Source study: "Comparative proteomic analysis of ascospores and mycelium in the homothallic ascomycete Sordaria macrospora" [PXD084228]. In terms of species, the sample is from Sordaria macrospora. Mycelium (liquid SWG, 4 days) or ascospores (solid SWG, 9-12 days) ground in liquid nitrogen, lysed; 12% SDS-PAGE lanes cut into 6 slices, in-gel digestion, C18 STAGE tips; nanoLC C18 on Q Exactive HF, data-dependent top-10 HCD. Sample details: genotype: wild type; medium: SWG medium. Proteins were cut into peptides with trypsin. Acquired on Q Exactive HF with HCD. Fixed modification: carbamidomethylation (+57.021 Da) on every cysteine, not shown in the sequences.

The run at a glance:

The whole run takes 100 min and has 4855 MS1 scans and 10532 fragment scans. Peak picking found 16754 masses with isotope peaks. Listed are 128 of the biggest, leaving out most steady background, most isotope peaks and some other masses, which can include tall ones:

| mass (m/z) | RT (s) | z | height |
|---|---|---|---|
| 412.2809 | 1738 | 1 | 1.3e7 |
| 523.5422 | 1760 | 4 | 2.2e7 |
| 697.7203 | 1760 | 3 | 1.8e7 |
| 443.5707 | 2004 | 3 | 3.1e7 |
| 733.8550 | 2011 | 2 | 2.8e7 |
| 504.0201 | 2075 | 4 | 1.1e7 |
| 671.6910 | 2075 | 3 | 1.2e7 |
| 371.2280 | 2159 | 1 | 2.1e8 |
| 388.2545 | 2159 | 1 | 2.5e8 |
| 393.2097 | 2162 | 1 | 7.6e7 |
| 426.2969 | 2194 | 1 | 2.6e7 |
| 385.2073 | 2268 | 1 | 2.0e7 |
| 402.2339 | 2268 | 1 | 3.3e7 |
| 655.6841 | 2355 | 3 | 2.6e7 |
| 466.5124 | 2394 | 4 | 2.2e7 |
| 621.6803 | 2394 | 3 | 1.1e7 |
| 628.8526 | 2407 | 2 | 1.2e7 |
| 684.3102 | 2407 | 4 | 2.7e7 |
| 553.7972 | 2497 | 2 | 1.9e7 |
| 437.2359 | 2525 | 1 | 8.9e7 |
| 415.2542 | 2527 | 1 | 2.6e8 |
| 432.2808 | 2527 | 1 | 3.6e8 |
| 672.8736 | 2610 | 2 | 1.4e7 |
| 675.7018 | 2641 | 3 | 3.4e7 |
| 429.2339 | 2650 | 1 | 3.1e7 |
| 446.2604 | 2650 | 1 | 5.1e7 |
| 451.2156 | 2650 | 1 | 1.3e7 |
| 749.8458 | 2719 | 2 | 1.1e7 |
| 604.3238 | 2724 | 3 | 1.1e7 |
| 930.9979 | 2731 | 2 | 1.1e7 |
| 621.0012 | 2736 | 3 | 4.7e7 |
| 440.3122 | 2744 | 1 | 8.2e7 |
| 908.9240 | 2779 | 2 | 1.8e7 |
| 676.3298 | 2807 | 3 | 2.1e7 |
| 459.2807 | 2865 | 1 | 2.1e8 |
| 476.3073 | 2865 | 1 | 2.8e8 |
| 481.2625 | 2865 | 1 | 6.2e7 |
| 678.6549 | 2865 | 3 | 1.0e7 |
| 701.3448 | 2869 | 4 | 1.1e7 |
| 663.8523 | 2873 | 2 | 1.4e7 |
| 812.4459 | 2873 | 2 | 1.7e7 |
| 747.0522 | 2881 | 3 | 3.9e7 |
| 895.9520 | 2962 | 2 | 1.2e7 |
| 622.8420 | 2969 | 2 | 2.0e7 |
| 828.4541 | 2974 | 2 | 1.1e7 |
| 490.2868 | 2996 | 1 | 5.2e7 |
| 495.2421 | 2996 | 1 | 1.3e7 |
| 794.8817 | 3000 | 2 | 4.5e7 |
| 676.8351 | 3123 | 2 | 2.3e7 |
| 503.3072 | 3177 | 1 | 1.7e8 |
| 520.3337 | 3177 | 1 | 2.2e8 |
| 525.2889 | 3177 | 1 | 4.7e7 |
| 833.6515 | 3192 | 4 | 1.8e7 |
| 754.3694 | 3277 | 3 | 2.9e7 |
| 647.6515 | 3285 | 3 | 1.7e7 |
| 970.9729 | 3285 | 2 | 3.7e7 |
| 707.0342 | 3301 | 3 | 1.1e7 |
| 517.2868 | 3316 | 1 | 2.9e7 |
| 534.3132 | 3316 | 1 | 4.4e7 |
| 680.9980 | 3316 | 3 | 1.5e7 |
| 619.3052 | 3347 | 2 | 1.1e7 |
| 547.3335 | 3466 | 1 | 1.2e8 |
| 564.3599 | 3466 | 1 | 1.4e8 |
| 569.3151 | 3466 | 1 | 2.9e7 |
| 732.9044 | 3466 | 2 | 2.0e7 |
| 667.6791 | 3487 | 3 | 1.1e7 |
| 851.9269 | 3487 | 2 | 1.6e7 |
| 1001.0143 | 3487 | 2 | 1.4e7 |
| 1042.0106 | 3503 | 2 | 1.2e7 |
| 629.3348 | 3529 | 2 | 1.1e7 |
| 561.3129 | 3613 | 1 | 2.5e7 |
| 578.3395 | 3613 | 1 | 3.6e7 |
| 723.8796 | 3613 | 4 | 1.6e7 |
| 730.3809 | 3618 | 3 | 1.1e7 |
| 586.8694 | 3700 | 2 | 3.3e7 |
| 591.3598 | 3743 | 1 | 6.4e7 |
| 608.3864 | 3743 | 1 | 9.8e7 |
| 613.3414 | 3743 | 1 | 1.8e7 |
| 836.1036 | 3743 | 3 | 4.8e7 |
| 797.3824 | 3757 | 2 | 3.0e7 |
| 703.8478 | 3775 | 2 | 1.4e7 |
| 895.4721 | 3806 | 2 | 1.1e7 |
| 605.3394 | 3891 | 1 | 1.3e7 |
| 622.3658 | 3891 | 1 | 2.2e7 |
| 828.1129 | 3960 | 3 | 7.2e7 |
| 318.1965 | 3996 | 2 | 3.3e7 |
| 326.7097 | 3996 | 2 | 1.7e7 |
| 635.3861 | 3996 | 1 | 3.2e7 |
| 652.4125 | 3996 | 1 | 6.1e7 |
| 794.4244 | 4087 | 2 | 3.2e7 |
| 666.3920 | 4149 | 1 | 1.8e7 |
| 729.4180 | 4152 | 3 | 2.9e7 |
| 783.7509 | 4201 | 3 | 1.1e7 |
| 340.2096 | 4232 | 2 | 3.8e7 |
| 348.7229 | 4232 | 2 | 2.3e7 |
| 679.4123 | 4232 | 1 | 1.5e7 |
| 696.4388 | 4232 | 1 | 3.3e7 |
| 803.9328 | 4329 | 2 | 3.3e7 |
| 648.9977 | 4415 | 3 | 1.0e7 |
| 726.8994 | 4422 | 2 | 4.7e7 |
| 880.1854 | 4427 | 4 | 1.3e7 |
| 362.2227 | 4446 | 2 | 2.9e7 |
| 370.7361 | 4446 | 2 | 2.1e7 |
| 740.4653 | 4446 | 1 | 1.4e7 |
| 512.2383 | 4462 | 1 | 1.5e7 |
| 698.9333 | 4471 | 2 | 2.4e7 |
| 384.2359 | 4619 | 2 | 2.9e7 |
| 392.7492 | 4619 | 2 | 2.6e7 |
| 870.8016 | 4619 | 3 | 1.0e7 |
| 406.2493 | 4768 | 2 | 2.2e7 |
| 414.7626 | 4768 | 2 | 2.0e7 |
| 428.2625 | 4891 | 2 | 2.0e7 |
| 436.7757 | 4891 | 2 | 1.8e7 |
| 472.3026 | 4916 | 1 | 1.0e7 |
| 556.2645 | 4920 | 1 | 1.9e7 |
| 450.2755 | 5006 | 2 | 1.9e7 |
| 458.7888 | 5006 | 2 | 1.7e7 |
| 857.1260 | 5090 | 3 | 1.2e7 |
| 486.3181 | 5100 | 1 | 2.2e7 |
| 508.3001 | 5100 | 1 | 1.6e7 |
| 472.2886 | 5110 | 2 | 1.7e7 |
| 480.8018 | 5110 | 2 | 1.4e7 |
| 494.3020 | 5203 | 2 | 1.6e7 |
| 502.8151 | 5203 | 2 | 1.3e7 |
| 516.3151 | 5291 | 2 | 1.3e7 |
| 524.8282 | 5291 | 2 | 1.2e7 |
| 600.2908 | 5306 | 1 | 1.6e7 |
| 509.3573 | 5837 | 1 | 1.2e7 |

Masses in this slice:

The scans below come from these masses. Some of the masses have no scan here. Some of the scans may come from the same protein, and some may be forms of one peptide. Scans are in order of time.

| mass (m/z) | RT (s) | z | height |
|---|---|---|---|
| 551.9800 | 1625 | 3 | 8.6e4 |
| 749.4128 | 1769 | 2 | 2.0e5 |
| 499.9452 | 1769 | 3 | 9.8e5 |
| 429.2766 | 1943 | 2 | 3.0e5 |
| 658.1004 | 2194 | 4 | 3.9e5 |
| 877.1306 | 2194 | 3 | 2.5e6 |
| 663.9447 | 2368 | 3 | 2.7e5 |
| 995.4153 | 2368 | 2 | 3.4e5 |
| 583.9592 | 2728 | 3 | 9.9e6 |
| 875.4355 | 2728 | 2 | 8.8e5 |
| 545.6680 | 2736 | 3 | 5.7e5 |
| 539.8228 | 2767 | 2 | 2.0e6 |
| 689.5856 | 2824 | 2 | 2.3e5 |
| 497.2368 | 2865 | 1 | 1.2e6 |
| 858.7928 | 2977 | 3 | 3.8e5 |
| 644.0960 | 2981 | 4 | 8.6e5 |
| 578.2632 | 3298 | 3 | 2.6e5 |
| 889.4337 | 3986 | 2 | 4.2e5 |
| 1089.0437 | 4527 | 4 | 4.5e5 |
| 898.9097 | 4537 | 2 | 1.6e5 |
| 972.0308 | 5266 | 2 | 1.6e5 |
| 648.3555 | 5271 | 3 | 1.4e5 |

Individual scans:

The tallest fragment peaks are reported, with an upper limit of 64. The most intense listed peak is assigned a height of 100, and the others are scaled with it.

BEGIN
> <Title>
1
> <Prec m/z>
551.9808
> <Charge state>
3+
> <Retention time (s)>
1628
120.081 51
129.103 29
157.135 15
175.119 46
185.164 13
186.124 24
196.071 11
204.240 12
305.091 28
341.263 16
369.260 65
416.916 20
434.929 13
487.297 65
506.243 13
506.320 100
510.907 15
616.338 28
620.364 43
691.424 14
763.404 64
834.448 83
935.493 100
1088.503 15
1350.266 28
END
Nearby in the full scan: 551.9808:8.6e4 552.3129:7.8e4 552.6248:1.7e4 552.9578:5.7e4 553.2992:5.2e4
Fragment assignments: 120.081 imm(F) | 175.119 y1 | 341.263 a3 | 369.260 b3 | 487.297 y4 | 506.320 b4 | 616.338 y5 | 620.364 b5 | 763.404 y6 | 834.448 y7 | 935.493 y8
Top candidate: RLVHNVTAFEAQIR 0.99
From: Elongation factor 1-alpha (SMACR_03426, A0A8S8ZCE2)

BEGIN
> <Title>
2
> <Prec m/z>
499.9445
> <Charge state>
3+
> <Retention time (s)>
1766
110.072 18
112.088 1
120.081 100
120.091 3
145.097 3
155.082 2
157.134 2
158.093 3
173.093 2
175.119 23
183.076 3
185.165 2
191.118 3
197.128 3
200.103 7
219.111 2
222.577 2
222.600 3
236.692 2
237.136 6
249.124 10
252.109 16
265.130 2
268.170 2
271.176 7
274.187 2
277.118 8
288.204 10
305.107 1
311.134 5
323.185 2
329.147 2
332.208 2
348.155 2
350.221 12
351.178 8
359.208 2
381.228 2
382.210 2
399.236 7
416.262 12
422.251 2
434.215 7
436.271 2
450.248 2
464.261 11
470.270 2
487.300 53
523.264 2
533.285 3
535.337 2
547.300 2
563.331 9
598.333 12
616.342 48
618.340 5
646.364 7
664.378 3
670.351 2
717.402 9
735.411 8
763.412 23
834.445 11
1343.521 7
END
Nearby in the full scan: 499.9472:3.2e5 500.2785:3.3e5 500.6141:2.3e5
Against scan 1, the neutral mass is about 156.11 Da lighter. Shared peaks include that scan's y1, y4, y5, y6 and y7. Moved by the same mass: that scan's b5 to 464.261 (b4 here).
Fragment assignments: 110.072 imm(H) | 112.088 imm(R-NH3) | 120.081 imm(F) | 145.097 int TA-CO | 155.082 int TA-H2O | 158.093 y1-NH3 | 173.093 int TA | 175.119 y1 | 185.165 a2 | 200.103 int AQ | 237.136 int VH | 249.124 int FE-CO | 252.109 int HN | 271.176 y2-NH3 | 277.118 int FE | 288.204 y2 | 311.134 int EAQ-H2O | 329.147 int EAQ | 332.208 b3-H2O | 348.155 int AFE | 350.221 b3 | 351.178 int VHN | 359.208 b7-H2O^2 | 382.210 y6^2 | 399.236 y3-NH3 | 416.262 y3 | 450.248 int VHNV | 464.261 b4 | 470.270 y4-NH3 | 487.300 y4 | 535.337 a5 | 563.331 b5 | 598.333 y5-H2O | 616.342 y5 | 646.364 b6-H2O | 664.378 b6 | 717.402 b7-H2O | 735.411 b7 | 763.412 y6 | 834.445 y7
Top candidate: LVHNVTAFEAQIR 0.99
From: Elongation factor 1-alpha (SMACR_03426, A0A8S8ZCE2)

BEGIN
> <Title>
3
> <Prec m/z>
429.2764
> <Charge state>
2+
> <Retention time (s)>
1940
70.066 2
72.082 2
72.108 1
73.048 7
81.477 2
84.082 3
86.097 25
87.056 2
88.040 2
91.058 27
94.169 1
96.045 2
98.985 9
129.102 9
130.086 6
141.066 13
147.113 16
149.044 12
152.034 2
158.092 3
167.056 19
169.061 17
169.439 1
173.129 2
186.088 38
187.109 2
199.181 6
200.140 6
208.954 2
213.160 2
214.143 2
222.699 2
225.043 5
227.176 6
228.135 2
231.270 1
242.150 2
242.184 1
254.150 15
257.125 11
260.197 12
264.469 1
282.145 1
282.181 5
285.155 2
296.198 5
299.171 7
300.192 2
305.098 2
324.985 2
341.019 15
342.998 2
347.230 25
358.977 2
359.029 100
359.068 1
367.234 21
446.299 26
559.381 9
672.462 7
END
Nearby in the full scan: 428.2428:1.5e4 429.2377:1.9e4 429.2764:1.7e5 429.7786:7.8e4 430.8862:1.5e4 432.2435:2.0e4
Fragment assignments: 72.082 imm(V) | 84.082 imm(K-NH3) | 86.097 imm(L/I) | 87.056 imm(N) | 129.102 y1-H2O | 130.086 y1-NH3 | 147.113 y1 | 158.092 a2 | 169.061 b2-NH3 | 186.088 b2 | 260.197 y2 | 282.145 b3-NH3 | 282.181 int IVS-H2O | 299.171 b3 | 300.192 int IVS | 347.230 y3 | 446.299 y4 | 559.381 y5 | 672.462 y6
Top candidate: ANLIVSLK 0.99
From: Uncharacterized protein (SMACR_12071, A0A8S8ZY69)

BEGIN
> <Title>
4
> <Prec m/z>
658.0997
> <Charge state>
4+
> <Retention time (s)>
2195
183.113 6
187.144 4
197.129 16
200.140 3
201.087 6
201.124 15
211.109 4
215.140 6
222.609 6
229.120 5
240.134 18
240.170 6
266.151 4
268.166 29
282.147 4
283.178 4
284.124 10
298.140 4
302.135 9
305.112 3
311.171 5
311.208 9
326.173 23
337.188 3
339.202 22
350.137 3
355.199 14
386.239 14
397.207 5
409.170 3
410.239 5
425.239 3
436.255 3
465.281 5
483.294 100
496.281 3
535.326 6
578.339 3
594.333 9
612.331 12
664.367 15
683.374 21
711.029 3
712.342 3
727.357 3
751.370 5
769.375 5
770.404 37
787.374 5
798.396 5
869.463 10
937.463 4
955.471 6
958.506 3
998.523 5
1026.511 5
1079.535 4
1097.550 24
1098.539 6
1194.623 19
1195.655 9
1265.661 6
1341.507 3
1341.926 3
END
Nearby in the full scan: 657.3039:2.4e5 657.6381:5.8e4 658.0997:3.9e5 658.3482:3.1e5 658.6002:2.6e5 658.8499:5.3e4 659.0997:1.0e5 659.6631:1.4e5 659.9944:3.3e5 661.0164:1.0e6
Fragment assignments: 197.129 int PV | 200.140 y2-H2O | 201.087 int AE | 201.124 a2 | 211.109 b2-H2O | 229.120 b2 | 240.134 int PAA | 266.151 int PPA | 268.166 int PAV | 282.147 b3-H2O | 298.140 int AEP | 311.171 int PAAA | 326.173 int PVE | 337.188 int PPAA | 339.202 int APAV | 386.239 y4 | 397.207 int APVE | 410.239 b4-H2O | 425.239 int PVEV | 436.255 int PAVAP | 483.294 y5 | 535.326 int PAVAPV | 594.333 y6-H2O | 612.331 y6 | 683.374 y7 | 769.375 b7-H2O | 770.404 y8 | 787.374 b7 | 869.463 y9 | 937.463 b9-H2O | 955.471 b9 | 998.523 y10 | 1026.511 b10 | 1079.535 b11-H2O | 1097.550 b11 | 1194.623 b12 | 1265.661 b13
Top candidate: EVAKEETPAAAPAVAPVEVSAEPPAAK 0.99
From: Uncharacterized protein (SMACR_03483, A0A8S8ZQJ9)

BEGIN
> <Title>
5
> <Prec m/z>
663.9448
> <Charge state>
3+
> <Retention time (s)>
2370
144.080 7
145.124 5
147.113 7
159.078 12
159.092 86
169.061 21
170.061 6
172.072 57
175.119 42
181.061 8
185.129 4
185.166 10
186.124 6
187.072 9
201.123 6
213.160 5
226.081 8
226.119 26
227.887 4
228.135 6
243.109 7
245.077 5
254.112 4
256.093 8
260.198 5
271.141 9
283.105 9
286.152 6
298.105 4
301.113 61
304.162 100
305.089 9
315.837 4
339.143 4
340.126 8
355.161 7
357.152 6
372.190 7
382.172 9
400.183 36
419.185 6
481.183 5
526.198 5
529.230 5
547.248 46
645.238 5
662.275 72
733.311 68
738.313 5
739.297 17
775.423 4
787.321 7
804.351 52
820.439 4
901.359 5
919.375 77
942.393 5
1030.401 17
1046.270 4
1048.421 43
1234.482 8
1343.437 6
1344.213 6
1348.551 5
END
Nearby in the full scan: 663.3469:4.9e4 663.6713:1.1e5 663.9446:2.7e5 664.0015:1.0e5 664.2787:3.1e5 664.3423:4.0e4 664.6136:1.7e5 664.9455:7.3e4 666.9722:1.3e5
Fragment assignments: 159.078 a2 | 159.092 imm(W) | 169.061 b2-H2O | 172.072 int GN | 175.119 y1 | 187.072 b2 | 228.135 int VQ | 243.109 int QN | 245.077 int ED | 271.141 int GNV | 283.105 b3-H2O | 286.152 y2-H2O | 301.113 b3 | 304.162 y2 | 357.152 int QNN | 372.190 a4 | 382.172 b4-H2O | 400.183 b4 | 419.185 y3 | 529.230 y4-H2O | 547.248 y4 | 662.275 y5 | 733.311 y6 | 738.313 b7-H2O | 739.297 b7-NH3 | 787.321 y7-NH3 | 804.351 y7 | 901.359 y8-H2O | 919.375 y8 | 1030.401 y9-H2O | 1048.421 y9 | 1348.551 y11
Top candidate: (ac)-SGNVQNNWEDAADQDER 0.99
From: Elongation factor 1-alpha (SMACR_03426, A0A8S8ZCE2)

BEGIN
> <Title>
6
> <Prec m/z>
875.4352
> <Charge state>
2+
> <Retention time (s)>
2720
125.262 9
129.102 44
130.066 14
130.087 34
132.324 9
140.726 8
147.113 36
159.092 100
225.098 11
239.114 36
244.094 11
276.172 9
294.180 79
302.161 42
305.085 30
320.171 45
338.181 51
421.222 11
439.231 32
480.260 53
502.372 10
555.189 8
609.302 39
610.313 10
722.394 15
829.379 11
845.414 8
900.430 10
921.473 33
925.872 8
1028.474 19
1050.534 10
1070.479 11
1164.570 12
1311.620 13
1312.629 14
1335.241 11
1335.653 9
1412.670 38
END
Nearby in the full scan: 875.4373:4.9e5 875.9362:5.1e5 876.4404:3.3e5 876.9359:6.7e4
Fragment assignments: 129.102 y1-H2O | 130.087 y1-NH3 | 147.113 y1 | 159.092 imm(W) | 225.098 int SH | 239.114 int HT | 244.094 int NE | 276.172 y2-H2O | 294.180 y2 | 320.171 b3-H2O | 338.181 b3 | 421.222 b4-H2O | 439.231 b4 | 480.260 y3 | 609.302 y4 | 722.394 y5 | 829.379 b7 | 900.430 b8 | 921.473 y7 | 1028.474 b9 | 1050.534 y8 | 1164.570 y9 | 1311.620 y10 | 1312.629 y10 isotope | 1412.670 y11
Top candidate: LSHTFNEAQIEWFK 0.99
From: Aconitate hydratase, mitochondrial (SMACR_03518, A0A8S9A201)

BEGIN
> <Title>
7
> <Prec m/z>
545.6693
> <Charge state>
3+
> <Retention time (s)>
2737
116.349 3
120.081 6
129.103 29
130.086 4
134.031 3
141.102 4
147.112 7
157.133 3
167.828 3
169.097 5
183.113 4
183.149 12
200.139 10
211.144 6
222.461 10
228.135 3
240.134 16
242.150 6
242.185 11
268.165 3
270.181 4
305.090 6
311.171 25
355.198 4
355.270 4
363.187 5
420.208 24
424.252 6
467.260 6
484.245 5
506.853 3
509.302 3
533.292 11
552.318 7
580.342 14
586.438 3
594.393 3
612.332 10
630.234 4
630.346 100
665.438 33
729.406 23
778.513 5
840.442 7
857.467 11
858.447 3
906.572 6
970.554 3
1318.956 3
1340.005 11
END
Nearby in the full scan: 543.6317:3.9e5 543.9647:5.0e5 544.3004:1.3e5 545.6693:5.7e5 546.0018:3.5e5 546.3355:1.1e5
Fragment assignments: 129.103 y1-H2O | 130.086 y1-NH3 | 141.102 int PA-CO | 147.112 y1 | 169.097 int PA | 183.149 int IP-CO | 200.139 int QV-CO | 211.144 int IP | 228.135 int QV | 240.134 int PAA | 242.150 int IQ | 242.185 b2 | 268.165 int PLG | 311.171 int PAAA | 355.198 int PLGS | 355.270 b3 | 363.187 y3 | 420.208 y4 | 424.252 int PAAAI | 533.292 y5 | 594.393 b6 | 612.332 y6-H2O | 630.346 y6 | 665.438 b7 | 729.406 y7 | 778.513 b8 | 840.442 y8-NH3 | 857.467 y8 | 906.572 b9 | 970.554 y9
Top candidate: LKIPAAAIQVPLGSEK 0.99
From: Elongation factor G, mitochondrial (MEF1, A0A8S9A0X7)

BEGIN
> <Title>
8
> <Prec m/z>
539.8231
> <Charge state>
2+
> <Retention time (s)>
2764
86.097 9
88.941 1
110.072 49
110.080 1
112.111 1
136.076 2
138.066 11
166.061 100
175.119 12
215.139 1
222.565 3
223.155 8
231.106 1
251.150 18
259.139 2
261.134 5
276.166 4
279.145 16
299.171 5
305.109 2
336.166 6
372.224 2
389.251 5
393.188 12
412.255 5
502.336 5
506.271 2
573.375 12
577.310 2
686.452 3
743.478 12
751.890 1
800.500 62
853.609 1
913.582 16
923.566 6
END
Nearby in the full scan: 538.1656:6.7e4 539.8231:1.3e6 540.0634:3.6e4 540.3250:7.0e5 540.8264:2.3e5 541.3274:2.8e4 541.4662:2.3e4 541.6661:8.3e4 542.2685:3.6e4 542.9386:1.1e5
Fragment assignments: 86.097 imm(L/I) | 110.072 imm(H) | 138.066 a1 | 166.061 b1 | 175.119 y1 | 215.139 int IT | 251.150 a2 | 259.139 y2-NH3 | 261.134 b2-H2O | 276.166 y2 | 279.145 b2 | 299.171 int GGLA | 336.166 b3 | 372.224 y3-NH3 | 389.251 y3 | 393.188 b4 | 502.336 y4 | 506.271 b5 | 573.375 y5 | 577.310 b6 | 686.452 y6 | 743.478 y7 | 800.500 y8 | 913.582 y9
Top candidate: (fo)-HLGGLAIITR 0.90
From: Aconitate hydratase, mitochondrial (SMACR_03518, A0A8S9A201)

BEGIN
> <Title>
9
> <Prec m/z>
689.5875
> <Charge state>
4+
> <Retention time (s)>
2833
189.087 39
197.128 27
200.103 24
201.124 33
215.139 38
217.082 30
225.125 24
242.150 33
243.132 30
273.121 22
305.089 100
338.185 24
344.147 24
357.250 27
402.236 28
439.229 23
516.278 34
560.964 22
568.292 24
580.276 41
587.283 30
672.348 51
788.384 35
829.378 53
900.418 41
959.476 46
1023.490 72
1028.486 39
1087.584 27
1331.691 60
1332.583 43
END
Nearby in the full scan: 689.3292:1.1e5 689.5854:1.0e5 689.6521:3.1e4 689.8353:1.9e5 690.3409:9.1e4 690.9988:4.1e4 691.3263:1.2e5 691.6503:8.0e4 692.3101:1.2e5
Fragment assignments: 201.124 b2 | 338.185 b3 | 402.236 y4-CH4SO | 439.229 b4 | 516.278 y5-CH4SO | 568.292 b5-H2O | 580.276 y5 | 829.378 b7 | 900.418 b8 | 959.476 y10-CH4SO | 1023.490 y10 | 1028.486 b9
Top candidate: LSHTFNEAQIEWFKN(deam)GSALNTM(ox)AK via the M+1 peak 0.90
From: Aconitate hydratase, mitochondrial (SMACR_03518, A0A8S9A201)

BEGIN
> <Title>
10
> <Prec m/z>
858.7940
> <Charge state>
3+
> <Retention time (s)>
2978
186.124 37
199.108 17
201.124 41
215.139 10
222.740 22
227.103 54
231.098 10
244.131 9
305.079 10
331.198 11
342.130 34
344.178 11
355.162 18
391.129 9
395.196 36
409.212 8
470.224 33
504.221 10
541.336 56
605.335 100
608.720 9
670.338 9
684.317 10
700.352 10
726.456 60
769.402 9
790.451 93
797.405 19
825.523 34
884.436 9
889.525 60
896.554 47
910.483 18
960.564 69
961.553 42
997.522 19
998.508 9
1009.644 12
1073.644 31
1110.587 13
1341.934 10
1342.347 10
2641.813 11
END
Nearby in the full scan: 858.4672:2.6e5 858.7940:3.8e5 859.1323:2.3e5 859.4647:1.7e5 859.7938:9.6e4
Fragment assignments: 186.124 int GK | 199.108 int PE-CO | 201.124 b2 | 215.139 int IT | 227.103 int PE | 231.098 int TE | 244.131 int DK | 331.198 y3-CH4SO | 342.130 int PED | 391.129 int CTE | 395.196 y3 | 409.212 b4-H2O | 470.224 int PEDK | 541.336 y5-CH4SO | 605.335 y5 | 670.338 b6 | 684.317 int PEDKVD | 726.456 y7-CH4SO | 769.402 b7 | 790.451 y7 | 825.523 y8-CH4SO | 884.436 b8 | 889.525 y8 | 896.554 y9-CH4SO | 960.564 y9 | 997.522 b9 | 1009.644 y10-CH4SO | 1073.644 y10
Top candidate: LSPEDKVDILCTELAVGKPITM(ox)K via the M+1 peak 0.99
From: Aconitate hydratase, mitochondrial (SMACR_03518, A0A8S9A201)

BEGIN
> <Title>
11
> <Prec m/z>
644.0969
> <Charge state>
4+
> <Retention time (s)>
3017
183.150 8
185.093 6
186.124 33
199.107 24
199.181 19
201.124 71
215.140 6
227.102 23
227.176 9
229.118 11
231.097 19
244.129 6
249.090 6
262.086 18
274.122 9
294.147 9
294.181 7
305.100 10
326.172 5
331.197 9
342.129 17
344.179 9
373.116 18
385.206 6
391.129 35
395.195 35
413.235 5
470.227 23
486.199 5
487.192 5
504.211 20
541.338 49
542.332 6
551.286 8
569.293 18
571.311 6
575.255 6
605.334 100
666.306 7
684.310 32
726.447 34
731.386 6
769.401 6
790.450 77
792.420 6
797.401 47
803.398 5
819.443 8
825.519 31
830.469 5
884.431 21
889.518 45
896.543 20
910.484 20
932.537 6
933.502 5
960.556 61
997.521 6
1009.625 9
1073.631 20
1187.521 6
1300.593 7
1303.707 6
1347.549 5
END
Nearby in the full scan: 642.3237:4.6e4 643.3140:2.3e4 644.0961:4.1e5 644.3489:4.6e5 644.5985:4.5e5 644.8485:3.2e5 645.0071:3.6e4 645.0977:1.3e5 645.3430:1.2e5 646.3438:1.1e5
Fragment assignments: 201.124 b2 | 294.147 y2 | 326.172 int TEL-H2O | 331.197 y3-CH4SO | 342.129 int PED | 344.179 int TEL | 373.116 int CTE-H2O | 385.206 b7^2 | 391.129 int CTE | 395.195 y3 | 413.235 int ELAV | 470.227 int PEDK | 504.211 int LCTE | 569.293 int PEDKV | 605.334 y5 | 726.447 y7-CH4SO | 769.401 b7 | 790.450 y7 | 825.519 y8-CH4SO | 884.431 b8 | 889.518 y8 | 960.556 y9 | 997.521 b9 | 1073.631 y10 | 1303.707 y12
Top candidate: LSPEDKVDILCTELAVGKPITM(ox)K 0.99
From: Aconitate hydratase, mitochondrial (SMACR_03518, A0A8S9A201)

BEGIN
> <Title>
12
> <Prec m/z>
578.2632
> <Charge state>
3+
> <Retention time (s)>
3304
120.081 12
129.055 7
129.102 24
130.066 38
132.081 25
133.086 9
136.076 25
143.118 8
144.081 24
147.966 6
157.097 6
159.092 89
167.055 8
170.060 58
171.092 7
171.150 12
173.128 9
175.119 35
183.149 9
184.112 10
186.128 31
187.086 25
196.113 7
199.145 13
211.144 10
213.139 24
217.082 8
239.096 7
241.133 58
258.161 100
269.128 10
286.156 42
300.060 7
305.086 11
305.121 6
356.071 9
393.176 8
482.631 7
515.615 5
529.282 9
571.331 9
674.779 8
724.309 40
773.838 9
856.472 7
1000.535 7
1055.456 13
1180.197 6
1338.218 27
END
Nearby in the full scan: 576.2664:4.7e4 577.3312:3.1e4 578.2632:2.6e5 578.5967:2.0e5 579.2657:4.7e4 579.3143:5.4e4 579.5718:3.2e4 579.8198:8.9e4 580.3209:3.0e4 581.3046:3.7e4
Fragment assignments: 136.076 imm(Y) | 159.092 imm(W) | 175.119 y1 | 258.161 a2 | 286.156 b2 | 393.176 int VVGD(na) | 674.779 y12^2 | 724.309 y13^2 | 1055.456 y9
Top candidate: WVVVGDWNYGEGSSR with a sodium ion in place of a proton (+21.982 Da); the site is not settled 0.40; none of these 0.60
From: Aconitate hydratase, mitochondrial (SMACR_03518, A0A8S9A201), if the peptide is right

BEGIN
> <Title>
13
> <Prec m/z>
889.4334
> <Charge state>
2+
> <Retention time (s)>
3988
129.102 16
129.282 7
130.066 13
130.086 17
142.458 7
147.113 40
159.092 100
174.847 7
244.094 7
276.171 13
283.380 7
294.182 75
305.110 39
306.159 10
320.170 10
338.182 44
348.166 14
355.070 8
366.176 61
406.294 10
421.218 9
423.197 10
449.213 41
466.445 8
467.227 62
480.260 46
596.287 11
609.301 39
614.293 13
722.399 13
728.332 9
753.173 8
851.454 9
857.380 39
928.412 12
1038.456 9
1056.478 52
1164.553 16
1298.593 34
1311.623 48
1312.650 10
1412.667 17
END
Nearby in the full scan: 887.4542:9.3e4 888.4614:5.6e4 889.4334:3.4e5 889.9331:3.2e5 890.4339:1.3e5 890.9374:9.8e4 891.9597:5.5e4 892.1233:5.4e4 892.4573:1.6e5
Compared with scan 6, this peptide measures about 28.00 Da heavier. Shared peaks include that scan's y1, y2, y3, y4, y5, y9, y10 and y11. Shifted by that mass: scan 6's b3 to 366.176, b4 to 467.227, b7 to 857.380, b8 to 928.412, b9 to 1056.478.
Fragment assignments: 129.102 y1-H2O | 130.086 y1-NH3 | 147.113 y1 | 159.092 imm(W) | 244.094 int NE | 276.171 y2-H2O | 294.182 y2 | 338.182 a3 | 348.166 b3-H2O | 366.176 b3 | 449.213 b4-H2O | 467.227 b4 | 480.260 y3 | 596.287 b5-H2O | 609.301 y4 | 614.293 b5 | 722.399 y5 | 728.332 b6 | 857.380 b7 | 928.412 b8 | 1038.456 b9-H2O | 1056.478 b9 | 1164.553 y9 | 1298.593 b11 | 1311.623 y10 | 1412.667 y11
Top candidate: (fo)-LSHTFNEAQIEWFK 0.80; LS(fo)HTFNEAQIEWFK 0.05; none of these 0.15
Positional isomers that this scan does not fully resolve.
From: Aconitate hydratase, mitochondrial (SMACR_03518, A0A8S9A201)

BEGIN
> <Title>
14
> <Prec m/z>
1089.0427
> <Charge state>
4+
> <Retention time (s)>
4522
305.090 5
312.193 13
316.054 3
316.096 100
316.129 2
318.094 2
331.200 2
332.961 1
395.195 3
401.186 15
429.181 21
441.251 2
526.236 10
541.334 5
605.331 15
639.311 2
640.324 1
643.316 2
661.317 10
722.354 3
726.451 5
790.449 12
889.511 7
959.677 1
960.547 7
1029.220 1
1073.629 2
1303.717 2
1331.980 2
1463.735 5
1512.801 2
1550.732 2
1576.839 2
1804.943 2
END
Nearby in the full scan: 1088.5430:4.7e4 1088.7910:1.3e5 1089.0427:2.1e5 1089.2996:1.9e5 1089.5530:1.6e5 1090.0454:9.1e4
Fragment assignments: 395.195 y3 | 541.334 y5-CH4SO | 605.331 y5 | 661.317 int PLTFSD | 726.451 y7-CH4SO | 790.449 y7 | 889.511 y8 | 960.547 y9 | 1073.629 y10 | 1303.717 y12 | 1463.735 y13 | 1576.839 y14 | 1804.943 y16
Top candidate: QGMLPLTFSDPADYDKLSPEDKVDILCTELAVGKPITM(ox)K via the M+1 peak 0.50; Q(deam)GMLPLTFSDPADYDKLSPEDKVDILCTELAVGKPITM(ox)K 0.40
Deamidation and a 13C precursor both add about 1 Da.
From: Aconitate hydratase, mitochondrial (SMACR_03518, A0A8S9A201)

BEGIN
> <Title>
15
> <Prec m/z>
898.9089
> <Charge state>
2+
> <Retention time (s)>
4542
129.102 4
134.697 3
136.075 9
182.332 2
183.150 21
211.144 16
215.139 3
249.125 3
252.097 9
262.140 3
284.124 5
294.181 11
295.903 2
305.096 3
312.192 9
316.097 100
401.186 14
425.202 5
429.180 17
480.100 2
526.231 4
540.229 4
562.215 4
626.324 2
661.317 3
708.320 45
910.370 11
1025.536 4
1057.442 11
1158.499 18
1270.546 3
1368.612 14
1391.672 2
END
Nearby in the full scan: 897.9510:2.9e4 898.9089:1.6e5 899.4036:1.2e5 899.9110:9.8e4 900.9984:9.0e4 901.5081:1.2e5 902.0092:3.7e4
Fragment assignments: 129.102 y1-H2O | 136.075 imm(Y) | 183.150 int LP-CO | 211.144 int LP | 215.139 int LT | 249.125 int TF | 252.097 b3-CH4SO | 262.140 y2 | 284.124 int DPA | 294.181 int PLT-H2O | 312.192 int PLT | 316.097 b3 | 401.186 a4 | 425.202 y3 | 429.180 b4 | 526.231 b5 | 540.229 y4 | 562.215 int PADYD | 661.317 int PLTFSD | 708.320 y6 | 910.370 y8 | 1057.442 y9 | 1158.499 y10 | 1368.612 y12
Top candidate: (pyro)-QGM(ox)LPLTFSDPADYDK 0.99
From: Aconitate hydratase, mitochondrial (SMACR_03518, A0A8S9A201)

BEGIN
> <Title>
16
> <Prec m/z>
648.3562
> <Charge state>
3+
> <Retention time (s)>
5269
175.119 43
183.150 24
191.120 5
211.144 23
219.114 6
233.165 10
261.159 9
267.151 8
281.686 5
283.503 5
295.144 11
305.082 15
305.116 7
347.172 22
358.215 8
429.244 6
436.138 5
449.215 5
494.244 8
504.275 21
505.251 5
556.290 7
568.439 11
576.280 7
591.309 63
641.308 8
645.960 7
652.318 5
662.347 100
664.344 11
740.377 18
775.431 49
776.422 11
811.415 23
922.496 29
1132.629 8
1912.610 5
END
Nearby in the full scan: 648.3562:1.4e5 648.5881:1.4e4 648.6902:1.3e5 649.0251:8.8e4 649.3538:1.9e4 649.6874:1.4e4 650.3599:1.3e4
Fragment assignments: 175.119 y1 | 183.150 int PL-CO | 191.120 a2 | 211.144 int PL | 219.114 b2 | 233.165 int LF-CO | 261.159 int LF | 267.151 int FF-CO | 295.144 int FF | 347.172 b3 | 358.215 int PLF | 494.244 b4 | 504.275 y4 | 591.309 y5 | 641.308 b5 | 662.347 y6 | 740.377 b6 | 775.431 y7 | 811.415 b7 | 922.496 y8 | 1132.629 y10
Top candidate: FAQFFVAPLFLASTLDR 0.99
From: Uncharacterized protein (SMACR_12071, A0A8S8ZY69)

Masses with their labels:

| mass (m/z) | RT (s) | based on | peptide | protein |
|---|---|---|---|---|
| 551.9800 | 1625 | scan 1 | RLVHNVTAFEAQIR | Elongation factor 1-alpha (A0A8S8ZCE2) |
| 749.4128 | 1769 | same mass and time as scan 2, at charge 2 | LVHNVTAFEAQIR | Elongation factor 1-alpha (A0A8S8ZCE2) |
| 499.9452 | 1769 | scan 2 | LVHNVTAFEAQIR | Elongation factor 1-alpha (A0A8S8ZCE2) |
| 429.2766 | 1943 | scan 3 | ANLIVSLK | Uncharacterized protein (A0A8S8ZY69) |
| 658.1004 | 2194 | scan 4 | EVAKEETPAAAPAVAPVEVSAEPPAAK | Uncharacterized protein (A0A8S8ZQJ9) |
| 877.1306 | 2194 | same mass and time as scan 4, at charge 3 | EVAKEETPAAAPAVAPVEVSAEPPAAK | Uncharacterized protein (A0A8S8ZQJ9) |
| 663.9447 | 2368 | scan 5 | (ac)-SGNVQNNWEDAADQDER | Elongation factor 1-alpha (A0A8S8ZCE2) |
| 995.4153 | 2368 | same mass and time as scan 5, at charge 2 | (ac)-SGNVQNNWEDAADQDER | Elongation factor 1-alpha (A0A8S8ZCE2) |
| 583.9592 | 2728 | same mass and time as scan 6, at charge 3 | LSHTFNEAQIEWFK | Aconitate hydratase, mitochondrial (A0A8S9A201) |
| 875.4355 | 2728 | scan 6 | LSHTFNEAQIEWFK | Aconitate hydratase, mitochondrial (A0A8S9A201) |
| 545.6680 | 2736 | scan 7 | LKIPAAAIQVPLGSEK | MEF1 |
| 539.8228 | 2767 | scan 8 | (fo)-HLGGLAIITR | Aconitate hydratase, mitochondrial (A0A8S9A201) |
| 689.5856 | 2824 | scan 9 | LSHTFNEAQIEWFKN(deam)GSALNTM(ox)AK via the M+1 peak | Aconitate hydratase, mitochondrial (A0A8S9A201) |
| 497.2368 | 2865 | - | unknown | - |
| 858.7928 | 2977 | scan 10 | LSPEDKVDILCTELAVGKPITM(ox)K via the M+1 peak | Aconitate hydratase, mitochondrial (A0A8S9A201) |
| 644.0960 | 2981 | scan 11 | LSPEDKVDILCTELAVGKPITM(ox)K | Aconitate hydratase, mitochondrial (A0A8S9A201) |
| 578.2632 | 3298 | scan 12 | WVVVGDWNYGEGSSR with a sodium ion in place of a proton (+21.982 Da) (unlocalised) (only a guess) | Aconitate hydratase, mitochondrial (A0A8S9A201), if the peptide is right |
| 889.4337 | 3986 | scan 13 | (fo)-LSHTFNEAQIEWFK (site uncertain) | Aconitate hydratase, mitochondrial (A0A8S9A201) |
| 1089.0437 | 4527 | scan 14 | QGMLPLTFSDPADYDKLSPEDKVDILCTELAVGKPITM(ox)K via the M+1 peak (uncertain) | Aconitate hydratase, mitochondrial (A0A8S9A201) |
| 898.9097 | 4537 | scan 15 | (pyro)-QGM(ox)LPLTFSDPADYDK | Aconitate hydratase, mitochondrial (A0A8S9A201) |
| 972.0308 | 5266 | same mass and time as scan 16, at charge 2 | FAQFFVAPLFLASTLDR | Uncharacterized protein (A0A8S8ZY69) |
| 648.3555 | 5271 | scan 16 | FAQFFVAPLFLASTLDR | Uncharacterized protein (A0A8S8ZY69) |

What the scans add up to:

- Scans 1, 2 and 5: 3 peptides of Elongation factor 1-alpha (SMACR_03426, A0A8S8ZCE2). These scans cover residues 2-18 and 615-628 of its 733 residues.
- Scans 3 and 16: 2 peptides of Uncharacterized protein (SMACR_12071, A0A8S8ZY69). These scans cover residues 343-359 and 760-767 of its 1278 residues.
- Scans 6, 8, 9, 10, 11, 13, 14 and 15: 6 peptides of Aconitate hydratase, mitochondrial (SMACR_03518, A0A8S9A201). These scans cover residues 647-656, 669-707 and 720-743 of its 747 residues. Scan 12 may belong here too.